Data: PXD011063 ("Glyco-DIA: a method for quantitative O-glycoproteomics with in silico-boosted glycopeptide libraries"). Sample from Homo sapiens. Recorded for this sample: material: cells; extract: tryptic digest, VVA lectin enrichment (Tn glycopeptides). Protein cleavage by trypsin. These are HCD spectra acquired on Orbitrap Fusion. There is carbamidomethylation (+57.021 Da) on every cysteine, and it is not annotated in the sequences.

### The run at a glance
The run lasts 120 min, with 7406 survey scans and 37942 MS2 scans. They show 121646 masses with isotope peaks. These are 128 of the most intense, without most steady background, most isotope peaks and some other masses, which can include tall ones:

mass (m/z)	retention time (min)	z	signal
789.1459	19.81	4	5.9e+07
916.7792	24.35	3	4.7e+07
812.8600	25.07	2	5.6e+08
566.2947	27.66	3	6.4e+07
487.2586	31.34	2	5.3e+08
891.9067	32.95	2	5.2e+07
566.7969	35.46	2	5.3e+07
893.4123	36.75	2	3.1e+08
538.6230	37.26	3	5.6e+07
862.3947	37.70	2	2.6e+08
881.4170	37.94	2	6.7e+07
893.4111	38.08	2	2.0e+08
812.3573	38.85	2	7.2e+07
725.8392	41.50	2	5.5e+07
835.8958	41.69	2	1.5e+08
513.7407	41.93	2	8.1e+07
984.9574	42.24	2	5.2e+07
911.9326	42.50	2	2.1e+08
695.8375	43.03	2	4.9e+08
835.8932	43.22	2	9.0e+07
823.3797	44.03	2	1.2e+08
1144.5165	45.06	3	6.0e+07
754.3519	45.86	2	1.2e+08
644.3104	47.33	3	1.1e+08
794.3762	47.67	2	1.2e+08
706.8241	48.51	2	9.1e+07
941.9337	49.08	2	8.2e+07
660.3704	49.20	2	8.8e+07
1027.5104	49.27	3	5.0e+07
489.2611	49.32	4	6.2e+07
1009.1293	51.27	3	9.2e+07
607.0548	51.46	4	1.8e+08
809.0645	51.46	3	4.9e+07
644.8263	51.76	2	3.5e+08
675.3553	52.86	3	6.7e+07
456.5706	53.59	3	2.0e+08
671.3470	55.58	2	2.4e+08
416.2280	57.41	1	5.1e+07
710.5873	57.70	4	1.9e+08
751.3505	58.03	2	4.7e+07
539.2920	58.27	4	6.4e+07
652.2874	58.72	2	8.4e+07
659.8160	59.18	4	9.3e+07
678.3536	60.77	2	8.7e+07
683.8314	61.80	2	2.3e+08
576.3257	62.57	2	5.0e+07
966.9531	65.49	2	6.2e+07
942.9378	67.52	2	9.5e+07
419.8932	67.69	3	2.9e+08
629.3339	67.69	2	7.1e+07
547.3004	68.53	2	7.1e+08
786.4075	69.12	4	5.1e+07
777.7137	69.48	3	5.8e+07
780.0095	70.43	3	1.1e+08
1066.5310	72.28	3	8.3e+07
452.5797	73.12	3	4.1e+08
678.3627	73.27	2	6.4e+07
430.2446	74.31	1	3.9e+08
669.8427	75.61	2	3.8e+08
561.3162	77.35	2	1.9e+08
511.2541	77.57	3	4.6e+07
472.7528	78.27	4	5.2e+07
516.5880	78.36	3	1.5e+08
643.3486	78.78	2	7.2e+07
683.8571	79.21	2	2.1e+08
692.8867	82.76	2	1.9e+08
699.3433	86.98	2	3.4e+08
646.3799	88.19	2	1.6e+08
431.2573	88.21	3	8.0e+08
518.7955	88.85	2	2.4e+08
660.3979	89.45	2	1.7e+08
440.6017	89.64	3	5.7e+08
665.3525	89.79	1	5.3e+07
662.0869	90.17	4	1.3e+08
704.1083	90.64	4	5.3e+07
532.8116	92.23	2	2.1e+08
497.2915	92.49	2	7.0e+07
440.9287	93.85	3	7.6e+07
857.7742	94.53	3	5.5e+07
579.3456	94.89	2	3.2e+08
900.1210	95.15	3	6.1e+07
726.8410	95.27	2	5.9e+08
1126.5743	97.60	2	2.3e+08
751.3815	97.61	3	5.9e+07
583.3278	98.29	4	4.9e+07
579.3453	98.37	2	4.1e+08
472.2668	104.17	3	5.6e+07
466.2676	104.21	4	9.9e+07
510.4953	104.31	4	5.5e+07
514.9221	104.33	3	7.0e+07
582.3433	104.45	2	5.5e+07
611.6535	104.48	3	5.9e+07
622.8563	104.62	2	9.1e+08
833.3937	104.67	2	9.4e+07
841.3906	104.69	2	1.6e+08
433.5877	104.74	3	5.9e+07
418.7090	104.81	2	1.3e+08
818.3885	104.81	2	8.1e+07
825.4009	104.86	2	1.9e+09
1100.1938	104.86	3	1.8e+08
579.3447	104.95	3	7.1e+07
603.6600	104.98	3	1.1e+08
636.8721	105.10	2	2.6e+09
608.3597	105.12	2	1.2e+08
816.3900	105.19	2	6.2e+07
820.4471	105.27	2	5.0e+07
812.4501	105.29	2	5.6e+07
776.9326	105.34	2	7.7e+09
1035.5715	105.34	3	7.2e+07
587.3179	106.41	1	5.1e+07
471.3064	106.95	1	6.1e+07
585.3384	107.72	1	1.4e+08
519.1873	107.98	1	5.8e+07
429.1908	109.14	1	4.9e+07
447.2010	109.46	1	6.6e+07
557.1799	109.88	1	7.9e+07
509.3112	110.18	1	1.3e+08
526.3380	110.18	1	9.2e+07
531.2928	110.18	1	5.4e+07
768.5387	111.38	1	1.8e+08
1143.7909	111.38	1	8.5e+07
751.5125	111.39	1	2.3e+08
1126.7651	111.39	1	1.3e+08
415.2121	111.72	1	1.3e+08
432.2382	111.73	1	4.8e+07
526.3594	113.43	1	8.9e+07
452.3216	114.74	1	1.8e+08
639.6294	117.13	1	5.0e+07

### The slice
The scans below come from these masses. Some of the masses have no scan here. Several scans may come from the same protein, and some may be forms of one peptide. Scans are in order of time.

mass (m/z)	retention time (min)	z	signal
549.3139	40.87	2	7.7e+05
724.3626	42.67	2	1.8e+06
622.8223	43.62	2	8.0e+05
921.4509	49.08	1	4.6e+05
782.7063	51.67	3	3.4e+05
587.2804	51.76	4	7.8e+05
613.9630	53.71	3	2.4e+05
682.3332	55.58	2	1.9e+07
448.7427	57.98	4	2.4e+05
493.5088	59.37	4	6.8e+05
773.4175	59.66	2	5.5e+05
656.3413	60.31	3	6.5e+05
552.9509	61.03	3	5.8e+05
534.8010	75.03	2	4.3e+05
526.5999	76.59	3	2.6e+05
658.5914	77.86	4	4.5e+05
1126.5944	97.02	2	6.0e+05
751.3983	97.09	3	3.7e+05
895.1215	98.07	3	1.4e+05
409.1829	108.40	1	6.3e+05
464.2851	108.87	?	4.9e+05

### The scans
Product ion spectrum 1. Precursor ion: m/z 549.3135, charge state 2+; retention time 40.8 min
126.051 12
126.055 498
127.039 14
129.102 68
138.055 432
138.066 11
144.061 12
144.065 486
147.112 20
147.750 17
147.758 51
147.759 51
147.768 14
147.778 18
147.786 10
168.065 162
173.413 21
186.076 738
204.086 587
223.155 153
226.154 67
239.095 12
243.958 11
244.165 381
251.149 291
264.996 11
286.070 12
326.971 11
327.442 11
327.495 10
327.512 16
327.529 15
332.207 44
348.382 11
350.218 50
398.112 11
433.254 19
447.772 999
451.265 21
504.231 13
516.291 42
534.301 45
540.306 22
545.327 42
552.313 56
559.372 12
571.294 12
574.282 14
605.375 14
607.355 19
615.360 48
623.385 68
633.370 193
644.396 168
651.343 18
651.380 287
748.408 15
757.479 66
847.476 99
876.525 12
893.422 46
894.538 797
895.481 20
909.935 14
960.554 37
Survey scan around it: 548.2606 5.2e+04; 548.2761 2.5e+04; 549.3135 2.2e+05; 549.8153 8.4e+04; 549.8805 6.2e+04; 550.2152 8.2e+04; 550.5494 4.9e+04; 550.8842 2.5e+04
Call: HLVTTVPK, carrying O-linked sugar of composition HexNAc1 (+203.079 Da) at an undetermined site 0.90
Protein: Versican core protein (VCAN, P13611)
Ions assigned: 129.102 is y1-H2O | 138.055 is ox HexNAc fragment | 144.065 is ox HexNAc fragment | 147.112 is y1 | 168.065 is ox HexNAc-2H2O | 186.076 is ox HexNAc-H2O | 204.086 is ox HexNAc | 223.155 is a2 | 226.154 is y2-H2O | 244.165 is y2 | 251.149 is b2 | 332.207 is b3-H2O | 350.218 is b3 | 433.254 is b4-H2O | 447.772 is Y0 2+ | 451.265 is b4 | 534.301 is b5-H2O | 545.327 is y5 | 552.313 is b5 | 623.385 is a6 | 633.370 is b6-H2O | 644.396 is y6 | 651.380 is b6 | 757.479 is y7 | 894.538 is Y0

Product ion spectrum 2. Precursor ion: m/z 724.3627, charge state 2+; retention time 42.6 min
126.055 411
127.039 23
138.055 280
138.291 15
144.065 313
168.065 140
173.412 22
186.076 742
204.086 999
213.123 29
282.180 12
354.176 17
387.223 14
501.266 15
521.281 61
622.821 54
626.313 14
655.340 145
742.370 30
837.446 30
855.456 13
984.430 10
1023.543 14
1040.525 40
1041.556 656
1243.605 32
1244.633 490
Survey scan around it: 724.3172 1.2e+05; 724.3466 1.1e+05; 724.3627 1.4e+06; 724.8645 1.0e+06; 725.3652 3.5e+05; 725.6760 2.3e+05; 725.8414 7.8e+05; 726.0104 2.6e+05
Call: VSLSPGPEQK plus O-linked sugar of composition HexNAc2 (+406.159 Da), site not determined 0.90
Protein: Versican core protein (VCAN, P13611)
Ions assigned: 138.055 is ox HexNAc fragment | 144.065 is ox HexNAc fragment | 168.065 is ox HexNAc-2H2O | 186.076 is ox HexNAc-H2O | 204.086 is ox HexNAc | 282.180 is b3-H2O | 387.223 is b4 | 501.266 is y4 | 521.281 is Y0 2+ | 622.821 is Y1 2+ | 655.340 is y6 | 742.370 is y7 | 837.446 is y8-H2O | 855.456 is y8 | 1041.556 is Y0 | 1244.633 is Y1

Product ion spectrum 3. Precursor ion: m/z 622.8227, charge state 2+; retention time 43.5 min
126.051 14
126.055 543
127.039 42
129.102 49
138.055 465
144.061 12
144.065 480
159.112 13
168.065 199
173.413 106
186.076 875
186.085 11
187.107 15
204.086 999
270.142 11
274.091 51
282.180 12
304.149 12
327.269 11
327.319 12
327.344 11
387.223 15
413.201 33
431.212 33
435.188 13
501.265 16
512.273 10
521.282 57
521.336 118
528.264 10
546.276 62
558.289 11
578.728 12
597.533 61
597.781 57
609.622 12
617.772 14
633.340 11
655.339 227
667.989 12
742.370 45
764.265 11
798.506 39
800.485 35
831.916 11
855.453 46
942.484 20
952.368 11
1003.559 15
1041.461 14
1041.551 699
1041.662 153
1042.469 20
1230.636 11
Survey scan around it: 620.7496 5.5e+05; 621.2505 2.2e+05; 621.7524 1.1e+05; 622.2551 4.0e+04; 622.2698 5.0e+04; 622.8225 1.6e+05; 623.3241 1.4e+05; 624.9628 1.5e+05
Call: VSLSPGPEQK + O-linked sugar of composition HexNAc1 (+203.079 Da) (site open) 0.90
Protein: Versican core protein (VCAN, P13611)
Ions assigned: 129.102 is y1-H2O | 138.055 is ox HexNAc fragment | 144.065 is ox HexNAc fragment | 159.112 is a2 | 168.065 is ox HexNAc-2H2O | 186.076 is ox HexNAc-H2O | 187.107 is b2 | 204.086 is ox HexNAc | 282.180 is b3-H2O | 387.223 is b4 | 501.265 is y4 | 521.282 is Y0 2+ | 558.289 is y5 | 655.339 is y6 | 742.370 is y7 | 855.453 is y8 | 942.484 is y9 | 1041.551 is Y0

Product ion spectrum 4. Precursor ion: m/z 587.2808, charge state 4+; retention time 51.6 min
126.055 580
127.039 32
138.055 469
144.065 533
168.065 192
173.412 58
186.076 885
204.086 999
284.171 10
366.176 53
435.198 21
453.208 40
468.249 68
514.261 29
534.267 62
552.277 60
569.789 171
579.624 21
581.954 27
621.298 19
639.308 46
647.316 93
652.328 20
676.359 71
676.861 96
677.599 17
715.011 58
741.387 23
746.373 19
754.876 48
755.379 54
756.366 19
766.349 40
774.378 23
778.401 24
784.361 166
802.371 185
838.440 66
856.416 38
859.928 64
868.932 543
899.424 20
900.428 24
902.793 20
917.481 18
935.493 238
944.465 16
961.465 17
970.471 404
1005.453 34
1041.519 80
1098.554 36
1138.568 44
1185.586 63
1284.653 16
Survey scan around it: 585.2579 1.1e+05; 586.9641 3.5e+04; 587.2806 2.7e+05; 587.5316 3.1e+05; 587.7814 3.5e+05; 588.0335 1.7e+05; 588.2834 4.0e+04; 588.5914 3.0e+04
Call: IDHSVSYPPGAVTEHK with O-linked sugar of composition HexNAc3 (+609.238 Da) (unlocalised) 0.90
Protein: Versican core protein (VCAN, P13611)
Ions assigned: 138.055 is ox HexNAc fragment | 144.065 is ox HexNAc fragment | 168.065 is ox HexNAc-2H2O | 186.076 is ox HexNAc-H2O | 204.086 is ox HexNAc | 284.171 is y2 | 366.176 is b3 | 435.198 is b4-H2O | 453.208 is b4 | 468.249 is y9 2+ | 514.261 is y4 | 534.267 is b5-H2O | 552.277 is b5 | 579.624 is Y0 3+ | 621.298 is b6-H2O | 639.308 is b6 | 647.316 is Y1 3+ | 741.387 is y7 | 754.876 is y14 2+ | 755.379 is y14 2+ isotope | 774.378 is a7 | 784.361 is b7-H2O | 802.371 is b7 | 838.440 is y8 | 868.932 is Y0 2+ | 899.424 is b8 | 917.481 is y9-H2O | 935.493 is y9 | 970.471 is Y1 2+ | 1098.554 is y10 | 1185.586 is y11 | 1284.653 is y12

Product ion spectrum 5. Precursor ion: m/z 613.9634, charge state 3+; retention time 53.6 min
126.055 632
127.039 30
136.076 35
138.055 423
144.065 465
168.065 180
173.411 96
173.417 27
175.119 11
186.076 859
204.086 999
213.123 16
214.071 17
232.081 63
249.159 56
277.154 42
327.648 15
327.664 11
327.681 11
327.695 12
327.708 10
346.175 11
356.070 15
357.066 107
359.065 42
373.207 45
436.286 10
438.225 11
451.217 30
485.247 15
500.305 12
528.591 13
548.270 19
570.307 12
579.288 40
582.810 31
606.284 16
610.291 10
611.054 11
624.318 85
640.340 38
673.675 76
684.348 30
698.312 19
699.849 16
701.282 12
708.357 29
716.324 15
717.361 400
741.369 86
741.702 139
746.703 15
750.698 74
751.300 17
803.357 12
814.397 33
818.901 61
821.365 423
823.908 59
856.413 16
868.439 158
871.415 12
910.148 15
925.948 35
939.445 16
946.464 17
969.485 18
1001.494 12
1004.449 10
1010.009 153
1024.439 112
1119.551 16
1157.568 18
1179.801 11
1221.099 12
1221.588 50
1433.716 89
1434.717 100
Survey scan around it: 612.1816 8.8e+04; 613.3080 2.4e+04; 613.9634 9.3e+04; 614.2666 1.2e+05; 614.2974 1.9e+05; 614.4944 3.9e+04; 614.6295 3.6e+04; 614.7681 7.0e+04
Call: YLSTTPFPSQHR and O-linked sugar of composition HexNAc2 (+406.159 Da), position not fixed by the fragments 0.90
Protein: Versican core protein (VCAN, P13611)
Ions assigned: 136.076 is immonium Y | 138.055 is ox HexNAc fragment | 144.065 is ox HexNAc fragment | 168.065 is ox HexNAc-2H2O | 175.119 is y1 | 186.076 is ox HexNAc-H2O | 204.086 is ox HexNAc | 249.159 is a2 | 277.154 is b2 | 346.175 is b3-H2O | 485.247 is y8 2+ | 548.270 is b5-H2O | 579.288 is y10 2+ | 624.318 is y5 | 717.361 is Y0 2+ | 818.901 is Y1 2+ | 868.439 is y7 | 969.485 is y8 | 1157.568 is y10 | 1433.716 is Y0 | 1434.717 is Y0 isotope

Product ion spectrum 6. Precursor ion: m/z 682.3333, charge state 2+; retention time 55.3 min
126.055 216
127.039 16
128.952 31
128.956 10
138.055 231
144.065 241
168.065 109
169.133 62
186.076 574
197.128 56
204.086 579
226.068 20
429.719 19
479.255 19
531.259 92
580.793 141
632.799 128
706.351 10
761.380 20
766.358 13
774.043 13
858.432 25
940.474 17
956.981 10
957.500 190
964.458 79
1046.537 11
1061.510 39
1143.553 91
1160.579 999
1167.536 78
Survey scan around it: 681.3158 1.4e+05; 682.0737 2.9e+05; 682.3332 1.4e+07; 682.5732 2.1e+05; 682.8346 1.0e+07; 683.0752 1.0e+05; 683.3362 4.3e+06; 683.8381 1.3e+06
Call: unidentified

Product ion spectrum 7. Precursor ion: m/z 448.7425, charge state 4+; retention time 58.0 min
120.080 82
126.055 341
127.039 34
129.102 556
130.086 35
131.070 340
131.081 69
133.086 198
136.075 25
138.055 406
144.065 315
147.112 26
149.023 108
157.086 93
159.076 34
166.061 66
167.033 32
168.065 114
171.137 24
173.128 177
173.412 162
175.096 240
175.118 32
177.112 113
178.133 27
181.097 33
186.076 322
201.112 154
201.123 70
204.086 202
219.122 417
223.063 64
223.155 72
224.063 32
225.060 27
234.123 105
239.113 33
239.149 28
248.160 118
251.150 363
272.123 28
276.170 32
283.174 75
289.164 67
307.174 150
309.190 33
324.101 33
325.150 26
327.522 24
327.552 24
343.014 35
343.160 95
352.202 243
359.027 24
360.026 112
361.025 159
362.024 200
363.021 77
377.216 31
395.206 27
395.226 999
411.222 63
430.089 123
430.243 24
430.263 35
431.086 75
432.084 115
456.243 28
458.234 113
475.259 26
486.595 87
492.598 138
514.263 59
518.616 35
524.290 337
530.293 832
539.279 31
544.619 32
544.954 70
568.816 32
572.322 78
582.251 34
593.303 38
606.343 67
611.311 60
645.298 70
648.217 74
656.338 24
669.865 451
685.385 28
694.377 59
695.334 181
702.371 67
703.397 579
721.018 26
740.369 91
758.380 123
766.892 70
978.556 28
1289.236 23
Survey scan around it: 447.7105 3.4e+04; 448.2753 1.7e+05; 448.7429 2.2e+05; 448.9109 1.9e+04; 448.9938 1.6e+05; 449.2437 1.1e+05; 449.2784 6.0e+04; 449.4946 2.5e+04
Call: LHTTSAFKPSSAITK with O-linked sugar of composition HexNAc1 (+203.079 Da); the site is not settled 0.90
Protein: Versican core protein (VCAN, P13611)
Ions assigned: 120.080 is immonium F | 129.102 is y1-H2O | 130.086 is y1-NH3 | 138.055 is ox HexNAc fragment | 144.065 is ox HexNAc fragment | 147.112 is y1 | 168.065 is ox HexNAc-2H2O | 186.076 is ox HexNAc-H2O | 204.086 is ox HexNAc | 223.155 is a2 | 248.160 is y2 | 251.150 is b2 | 272.123 is int(PSS) | 343.160 is int(PSSA) | 456.243 is int(PSSAI) | 492.598 is y14 3+ | 530.293 is Y0 3+ | 568.816 is y11 2+ | 593.303 is b6-H2O | 606.343 is y6 | 611.311 is b6 | 669.865 is y13 2+ | 685.385 is y7-H2O | 703.397 is y7 | 740.369 is b7-H2O | 758.380 is b7 | 978.556 is y9

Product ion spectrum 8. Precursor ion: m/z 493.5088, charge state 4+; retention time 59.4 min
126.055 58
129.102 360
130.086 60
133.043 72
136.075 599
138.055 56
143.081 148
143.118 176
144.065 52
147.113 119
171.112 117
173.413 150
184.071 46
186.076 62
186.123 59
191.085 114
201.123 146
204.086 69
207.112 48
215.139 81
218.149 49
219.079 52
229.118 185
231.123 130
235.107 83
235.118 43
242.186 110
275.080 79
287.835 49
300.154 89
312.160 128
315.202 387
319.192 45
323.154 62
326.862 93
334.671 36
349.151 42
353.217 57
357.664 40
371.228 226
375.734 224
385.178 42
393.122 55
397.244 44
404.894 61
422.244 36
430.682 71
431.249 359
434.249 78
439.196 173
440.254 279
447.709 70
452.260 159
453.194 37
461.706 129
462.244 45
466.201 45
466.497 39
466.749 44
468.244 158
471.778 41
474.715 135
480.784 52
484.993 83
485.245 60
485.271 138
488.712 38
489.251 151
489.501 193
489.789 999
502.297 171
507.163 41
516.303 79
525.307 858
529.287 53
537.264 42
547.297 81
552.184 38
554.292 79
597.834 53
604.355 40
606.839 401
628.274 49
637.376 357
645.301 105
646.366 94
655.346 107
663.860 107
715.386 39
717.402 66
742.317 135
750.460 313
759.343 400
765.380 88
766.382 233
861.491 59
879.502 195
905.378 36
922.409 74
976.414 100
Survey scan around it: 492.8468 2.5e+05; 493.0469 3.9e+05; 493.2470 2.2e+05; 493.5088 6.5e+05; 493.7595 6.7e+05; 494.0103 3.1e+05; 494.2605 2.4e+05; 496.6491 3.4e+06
Call: KLENCNYAVELGKHPAK 0.99
Protein: Plastin-3 (PLS3, P13797)
Ions assigned: 129.102 is y1-H2O | 130.086 is y1-NH3 | 133.043 is immonium C(cam) | 136.075 is immonium Y | 143.118 is int(AV-CO) | 147.113 is y1 | 171.112 is int(AV) | 186.123 is int(GK) | 201.123 is y2-NH3 | 207.112 is int(YA-CO) | 218.149 is y2 | 229.118 is int(VE) | 235.107 is int(YA) | 235.118 is int(HP) | 242.186 is b2 | 275.080 is int(NC) | 300.154 is int(AVE) | 315.202 is y3 | 319.192 is y6 2+ | 323.154 is b5 2+ | 326.862 is y9 3+ | 349.151 is int(NYA) | 353.217 is b3-H2O | 371.228 is b3 | 375.734 is y7 2+ | 404.894 is y11 3+ | 431.249 is y8-H2O 2+ | 434.249 is y4-H2O | 440.254 is y8 2+ | 452.260 is y4 | 453.194 is b7-NH3 2+ | 461.706 is b7 2+ | 468.244 is b4-NH3 | 480.784 is y9-H2O 2+ | 485.271 is b4 | 488.712 is b8-NH3 2+ | 489.251 is prec-NH3 4+ | 489.501 is prec-NH3 4+ isotope | 489.789 is y9 2+ | 516.303 is y10-H2O 2+ | 525.307 is y10 2+ | 552.184 is int(NCNY) | 597.834 is y11-H2O 2+ | 606.839 is y11 2+ | 628.274 is b5-NH3 | 637.376 is y6 | 645.301 is b5 | 655.346 is y12-NH3 2+ | 663.860 is y12 2+ | 742.317 is b6-NH3 | 750.460 is y7 | 759.343 is b6 | 861.491 is y8-H2O | 879.502 is y8 | 905.378 is b7-NH3 | 922.409 is b7 | 976.414 is b8-NH3

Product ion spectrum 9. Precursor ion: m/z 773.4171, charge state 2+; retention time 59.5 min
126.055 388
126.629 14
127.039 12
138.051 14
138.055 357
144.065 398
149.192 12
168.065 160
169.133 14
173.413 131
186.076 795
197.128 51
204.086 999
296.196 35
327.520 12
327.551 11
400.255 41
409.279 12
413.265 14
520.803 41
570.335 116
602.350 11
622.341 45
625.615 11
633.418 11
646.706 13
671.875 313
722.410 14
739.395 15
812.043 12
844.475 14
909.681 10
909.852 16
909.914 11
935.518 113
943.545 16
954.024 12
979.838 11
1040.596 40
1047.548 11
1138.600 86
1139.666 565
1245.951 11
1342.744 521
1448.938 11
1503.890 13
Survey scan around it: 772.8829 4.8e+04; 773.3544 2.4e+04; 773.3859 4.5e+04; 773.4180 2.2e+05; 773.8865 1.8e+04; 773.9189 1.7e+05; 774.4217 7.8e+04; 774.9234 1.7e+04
Call: VPVLETTPVGK plus O-linked sugar of composition HexNAc2 (+406.159 Da), site not determined 0.90
Protein: Versican core protein (VCAN, P13611)
Ions assigned: 138.055 is ox HexNAc fragment | 144.065 is ox HexNAc fragment | 168.065 is ox HexNAc-2H2O | 169.133 is a2 | 186.076 is ox HexNAc-H2O | 197.128 is b2 | 204.086 is ox HexNAc | 296.196 is b3 | 400.255 is y4 | 409.279 is b4 | 520.803 is y10 2+ | 570.335 is Y0 2+ | 602.350 is y6 | 671.875 is Y1 2+ | 722.410 is b7-H2O | 844.475 is y8 | 943.545 is y9 | 1040.596 is y10 | 1139.666 is Y0 | 1342.744 is Y1

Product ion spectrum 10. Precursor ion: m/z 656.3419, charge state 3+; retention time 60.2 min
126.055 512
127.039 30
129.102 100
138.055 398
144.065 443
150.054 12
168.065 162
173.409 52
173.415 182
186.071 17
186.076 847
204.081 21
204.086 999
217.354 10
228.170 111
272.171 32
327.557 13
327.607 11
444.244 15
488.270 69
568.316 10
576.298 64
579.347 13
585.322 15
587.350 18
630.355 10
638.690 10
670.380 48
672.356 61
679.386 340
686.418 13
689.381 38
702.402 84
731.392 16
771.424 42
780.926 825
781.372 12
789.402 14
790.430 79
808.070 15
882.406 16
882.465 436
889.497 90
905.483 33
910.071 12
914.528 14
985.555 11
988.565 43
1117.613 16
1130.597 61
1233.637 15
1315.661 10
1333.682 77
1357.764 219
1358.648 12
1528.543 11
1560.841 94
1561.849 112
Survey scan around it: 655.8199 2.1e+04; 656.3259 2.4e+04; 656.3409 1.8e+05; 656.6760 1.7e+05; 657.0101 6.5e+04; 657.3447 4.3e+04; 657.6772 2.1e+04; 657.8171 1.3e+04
Call: VKTDEVVTLTPR plus O-linked sugar of composition HexNAc3 (+609.238 Da), site not determined 0.90
Protein: Versican core protein (VCAN, P13611)
Ions assigned: 138.055 is ox HexNAc fragment | 144.065 is ox HexNAc fragment | 168.065 is ox HexNAc-2H2O | 186.076 is ox HexNAc-H2O | 204.086 is ox HexNAc | 228.170 is b2 | 272.171 is y2 | 444.244 is b4 | 587.350 is y5 | 672.356 is b6 | 679.386 is Y0 2+ | 686.418 is y6 | 771.424 is b7 | 780.926 is Y1 2+ | 914.528 is y8 | 985.555 is b9 | 1130.597 is y10 | 1357.764 is Y0 | 1560.841 is Y1 | 1561.849 is Y1 isotope

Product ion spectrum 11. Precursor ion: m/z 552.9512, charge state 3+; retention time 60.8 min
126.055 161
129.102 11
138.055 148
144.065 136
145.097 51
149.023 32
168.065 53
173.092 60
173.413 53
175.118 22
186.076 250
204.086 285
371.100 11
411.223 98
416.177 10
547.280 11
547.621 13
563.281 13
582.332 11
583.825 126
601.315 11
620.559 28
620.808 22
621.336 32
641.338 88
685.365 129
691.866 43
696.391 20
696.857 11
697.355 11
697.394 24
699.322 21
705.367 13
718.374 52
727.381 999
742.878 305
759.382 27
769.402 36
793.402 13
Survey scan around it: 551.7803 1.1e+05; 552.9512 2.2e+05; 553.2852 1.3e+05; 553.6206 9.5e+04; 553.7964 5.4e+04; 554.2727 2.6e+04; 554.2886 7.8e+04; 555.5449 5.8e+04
Call: ATDGALRPMPTAPR + O-linked sugar of composition HexNAc1 (+203.079 Da) (site open) 0.90
Protein: Semaphorin-3F (SEMA3F, Q13275)
Ions assigned: 138.055 is ox HexNAc fragment | 144.065 is ox HexNAc fragment | 145.097 is a2 | 168.065 is ox HexNAc-2H2O | 173.092 is b2 | 175.118 is y1 | 186.076 is ox HexNAc-H2O | 204.086 is ox HexNAc | 416.177 is b5 | 547.280 is b11-H2O 2+ | 583.825 is y11 2+ | 641.338 is y12 2+ | 685.365 is b7 | 691.866 is y13 2+ | 727.381 is Y0 2+ | 769.402 is y7

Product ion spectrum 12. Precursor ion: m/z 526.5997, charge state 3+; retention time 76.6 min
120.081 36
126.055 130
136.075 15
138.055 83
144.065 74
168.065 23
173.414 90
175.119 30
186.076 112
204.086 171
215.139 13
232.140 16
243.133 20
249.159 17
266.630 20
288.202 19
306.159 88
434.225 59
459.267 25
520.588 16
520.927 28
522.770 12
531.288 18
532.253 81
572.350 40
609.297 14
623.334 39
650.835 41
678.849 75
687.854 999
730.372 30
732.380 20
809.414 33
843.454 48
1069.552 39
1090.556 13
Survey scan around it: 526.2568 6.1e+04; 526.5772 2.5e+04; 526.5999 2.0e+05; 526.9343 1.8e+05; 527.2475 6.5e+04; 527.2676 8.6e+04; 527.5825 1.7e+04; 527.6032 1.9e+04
Call: ERTETLIPEMR with O-linked sugar of composition HexNAc1 (+203.079 Da) (unlocalised) 0.90
Protein: Versican core protein (VCAN, P13611)
Ions assigned: 138.055 is ox HexNAc fragment | 144.065 is ox HexNAc fragment | 168.065 is ox HexNAc-2H2O | 175.119 is y1 | 186.076 is ox HexNAc-H2O | 204.086 is ox HexNAc | 215.139 is int(TL) | 266.630 is y4 2+ | 306.159 is y2 | 532.253 is y4 | 623.334 is y10 2+ | 687.854 is Y0 2+ | 730.372 is b6 | 843.454 is b7 | 1069.552 is b9

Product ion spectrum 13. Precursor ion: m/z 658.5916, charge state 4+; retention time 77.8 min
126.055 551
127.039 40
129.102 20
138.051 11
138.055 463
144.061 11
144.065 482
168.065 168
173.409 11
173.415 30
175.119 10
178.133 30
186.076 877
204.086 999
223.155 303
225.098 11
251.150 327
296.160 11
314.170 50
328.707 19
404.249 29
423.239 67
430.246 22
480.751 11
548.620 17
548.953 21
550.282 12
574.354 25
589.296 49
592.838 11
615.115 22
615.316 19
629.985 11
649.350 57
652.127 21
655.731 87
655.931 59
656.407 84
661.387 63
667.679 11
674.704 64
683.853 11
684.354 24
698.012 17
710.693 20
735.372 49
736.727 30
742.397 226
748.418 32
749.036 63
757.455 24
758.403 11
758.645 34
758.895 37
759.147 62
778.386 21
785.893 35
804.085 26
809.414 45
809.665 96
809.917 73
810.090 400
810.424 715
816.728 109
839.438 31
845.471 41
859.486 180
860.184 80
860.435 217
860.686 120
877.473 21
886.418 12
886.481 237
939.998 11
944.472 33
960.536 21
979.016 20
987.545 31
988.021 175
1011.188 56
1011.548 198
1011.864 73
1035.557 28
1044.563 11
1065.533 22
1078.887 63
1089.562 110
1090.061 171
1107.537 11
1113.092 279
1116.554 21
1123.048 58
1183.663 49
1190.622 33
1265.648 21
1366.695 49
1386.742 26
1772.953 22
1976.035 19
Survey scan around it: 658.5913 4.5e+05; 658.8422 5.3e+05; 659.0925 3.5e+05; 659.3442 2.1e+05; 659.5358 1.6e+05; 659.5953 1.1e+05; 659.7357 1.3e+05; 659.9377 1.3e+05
Call: unknown

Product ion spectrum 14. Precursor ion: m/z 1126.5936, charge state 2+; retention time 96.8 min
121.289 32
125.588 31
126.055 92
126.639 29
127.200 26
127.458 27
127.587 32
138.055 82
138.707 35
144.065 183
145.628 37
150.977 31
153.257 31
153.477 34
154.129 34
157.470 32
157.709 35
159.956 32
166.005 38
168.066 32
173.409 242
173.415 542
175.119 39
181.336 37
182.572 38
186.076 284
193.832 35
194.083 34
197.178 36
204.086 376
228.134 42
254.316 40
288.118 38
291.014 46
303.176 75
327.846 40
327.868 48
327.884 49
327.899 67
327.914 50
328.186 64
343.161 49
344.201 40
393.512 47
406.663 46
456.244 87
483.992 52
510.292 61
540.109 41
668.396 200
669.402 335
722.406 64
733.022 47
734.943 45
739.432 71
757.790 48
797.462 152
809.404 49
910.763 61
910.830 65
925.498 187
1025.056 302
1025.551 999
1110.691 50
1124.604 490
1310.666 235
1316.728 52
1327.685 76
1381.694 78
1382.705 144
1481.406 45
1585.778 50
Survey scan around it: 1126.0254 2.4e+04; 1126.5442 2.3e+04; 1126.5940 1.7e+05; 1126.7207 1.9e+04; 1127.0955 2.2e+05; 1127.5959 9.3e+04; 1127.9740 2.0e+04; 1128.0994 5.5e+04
Call: LVDLNLAGEPT[Glycan:O-HexNAc1]EGAPVAVQR 0.90
Protein: Frizzled-3 (FZD3, Q9NPG1)
Ions assigned: 138.055 is ox HexNAc fragment | 144.065 is ox HexNAc fragment | 168.066 is ox HexNAc-2H2O | 175.119 is y1 | 186.076 is ox HexNAc-H2O | 204.086 is ox HexNAc | 228.134 is int(LN) | 288.118 is int(TEG) | 303.176 is y2 | 328.186 is b3 | 343.161 is int(DLN) | 456.244 is int(DLNL) | 668.396 is b6 | 669.402 is y6 | 722.406 is b7-NH3 | 739.432 is b7 | 797.462 is y8 | 925.498 is b9 | 1025.056 is Y0 2+ | 1124.604 is y11 | 1310.666 is y13 | 1381.694 is y14

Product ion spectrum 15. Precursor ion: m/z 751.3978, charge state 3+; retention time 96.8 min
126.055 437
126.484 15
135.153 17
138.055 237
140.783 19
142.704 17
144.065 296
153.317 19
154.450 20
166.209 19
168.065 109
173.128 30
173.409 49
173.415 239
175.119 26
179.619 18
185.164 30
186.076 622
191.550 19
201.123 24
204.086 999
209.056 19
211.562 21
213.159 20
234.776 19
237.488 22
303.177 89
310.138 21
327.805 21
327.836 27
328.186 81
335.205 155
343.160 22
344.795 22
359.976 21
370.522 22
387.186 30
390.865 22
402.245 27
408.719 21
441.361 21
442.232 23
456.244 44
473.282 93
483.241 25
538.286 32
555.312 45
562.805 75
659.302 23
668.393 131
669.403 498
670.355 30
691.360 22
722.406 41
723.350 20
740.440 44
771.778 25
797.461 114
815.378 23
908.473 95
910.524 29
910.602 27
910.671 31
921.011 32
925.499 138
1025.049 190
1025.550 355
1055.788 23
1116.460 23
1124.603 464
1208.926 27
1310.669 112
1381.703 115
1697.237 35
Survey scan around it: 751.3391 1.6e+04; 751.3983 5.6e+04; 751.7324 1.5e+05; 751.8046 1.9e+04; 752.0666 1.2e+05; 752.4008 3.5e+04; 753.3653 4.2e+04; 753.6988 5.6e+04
Call: LVDLNLAGEPT[Glycan:O-HexNAc1]EGAPVAVQR 0.90
Protein: Frizzled-3 (FZD3, Q9NPG1)
Ions assigned: 138.055 is ox HexNAc fragment | 144.065 is ox HexNAc fragment | 168.065 is ox HexNAc-2H2O | 175.119 is y1 | 185.164 is a2 | 186.076 is ox HexNAc-H2O | 204.086 is ox HexNAc | 213.159 is b2 | 303.177 is y2 | 328.186 is b3 | 335.205 is y6 2+ | 343.160 is int(DLN) | 402.245 is y3 | 442.232 is int(VDLN) | 456.244 is int(DLNL) | 473.282 is y4 | 538.286 is b5-NH3 | 555.312 is b5 | 562.805 is y11 2+ | 668.393 is b6 | 669.403 is y6 | 691.360 is y14 2+ | 722.406 is b7-NH3 | 740.440 is y7 | 797.461 is y8 | 908.473 is b9-NH3 | 925.499 is b9 | 1025.049 is Y0 2+ | 1025.550 is Y0 2+ isotope | 1124.603 is y11 | 1310.669 is y13 | 1381.703 is y14

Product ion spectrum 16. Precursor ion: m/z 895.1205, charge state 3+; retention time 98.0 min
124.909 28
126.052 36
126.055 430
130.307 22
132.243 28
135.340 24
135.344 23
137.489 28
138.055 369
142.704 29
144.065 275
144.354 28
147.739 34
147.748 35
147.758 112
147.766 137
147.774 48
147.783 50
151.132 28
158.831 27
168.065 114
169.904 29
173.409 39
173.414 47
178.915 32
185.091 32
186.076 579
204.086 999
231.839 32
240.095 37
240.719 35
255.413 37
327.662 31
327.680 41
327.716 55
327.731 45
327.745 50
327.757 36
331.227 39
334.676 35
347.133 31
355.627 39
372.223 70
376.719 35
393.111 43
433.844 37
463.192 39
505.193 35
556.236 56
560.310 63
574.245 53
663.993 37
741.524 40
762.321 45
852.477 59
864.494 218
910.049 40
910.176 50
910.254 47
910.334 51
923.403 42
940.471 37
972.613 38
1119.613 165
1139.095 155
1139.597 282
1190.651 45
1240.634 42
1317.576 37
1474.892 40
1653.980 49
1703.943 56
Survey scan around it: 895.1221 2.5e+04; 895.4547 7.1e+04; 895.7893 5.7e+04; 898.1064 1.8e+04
Call: no confident match

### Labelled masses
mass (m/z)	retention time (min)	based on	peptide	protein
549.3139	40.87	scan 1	HLVTTVPK with O-linked sugar of composition HexNAc1 (+203.079 Da); the site is not settled	VCAN
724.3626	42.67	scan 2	VSLSPGPEQK, carrying O-linked sugar of composition HexNAc2 (+406.159 Da) at an undetermined site	VCAN
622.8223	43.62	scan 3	VSLSPGPEQK with O-linked sugar of composition HexNAc1 (+203.079 Da); the site is not settled	VCAN
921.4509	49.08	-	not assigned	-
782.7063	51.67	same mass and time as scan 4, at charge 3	IDHSVSYPPGAVTEHK + O-linked sugar of composition HexNAc3 (+609.238 Da) (site open)	VCAN
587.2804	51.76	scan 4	IDHSVSYPPGAVTEHK plus O-linked sugar of composition HexNAc3 (+609.238 Da), site not determined	VCAN
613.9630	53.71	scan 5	YLSTTPFPSQHR with O-linked sugar of composition HexNAc2 (+406.159 Da); the site is not settled	VCAN
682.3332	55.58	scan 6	not assigned	-
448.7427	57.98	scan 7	LHTTSAFKPSSAITK with O-linked sugar of composition HexNAc1 (+203.079 Da); the site is not settled	VCAN
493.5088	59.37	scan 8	KLENCNYAVELGKHPAK	PLS3
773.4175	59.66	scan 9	VPVLETTPVGK, carrying O-linked sugar of composition HexNAc2 (+406.159 Da) at an undetermined site	VCAN
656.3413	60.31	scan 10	VKTDEVVTLTPR with O-linked sugar of composition HexNAc3 (+609.238 Da) (unlocalised)	VCAN
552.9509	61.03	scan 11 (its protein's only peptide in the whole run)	ATDGALRPMPTAPR + O-linked sugar of composition HexNAc1 (+203.079 Da) (site open)	SEMA3F (rests on one peptide)
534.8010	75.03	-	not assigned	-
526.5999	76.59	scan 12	ERTETLIPEMR + O-linked sugar of composition HexNAc1 (+203.079 Da) (site open)	VCAN
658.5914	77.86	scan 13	not assigned	-
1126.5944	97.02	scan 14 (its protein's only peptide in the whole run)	LVDLNLAGEPT[Glycan:O-HexNAc1]EGAPVAVQR	FZD3 (rests on one peptide)
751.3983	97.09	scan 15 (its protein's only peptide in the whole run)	LVDLNLAGEPT[Glycan:O-HexNAc1]EGAPVAVQR	FZD3 (rests on one peptide)
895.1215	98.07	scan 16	not assigned	-
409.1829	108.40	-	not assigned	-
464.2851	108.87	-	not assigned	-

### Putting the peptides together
- Scans 1, 2, 3, 4, 5, 7, 9, 10 and 12: 8 peptides of Versican core protein (VCAN, P13611). These scans cover residues 639-650, 685-695, 1087-1125, 1130-1139, 1217-1231 and 1415-1422 of its 3396 residues.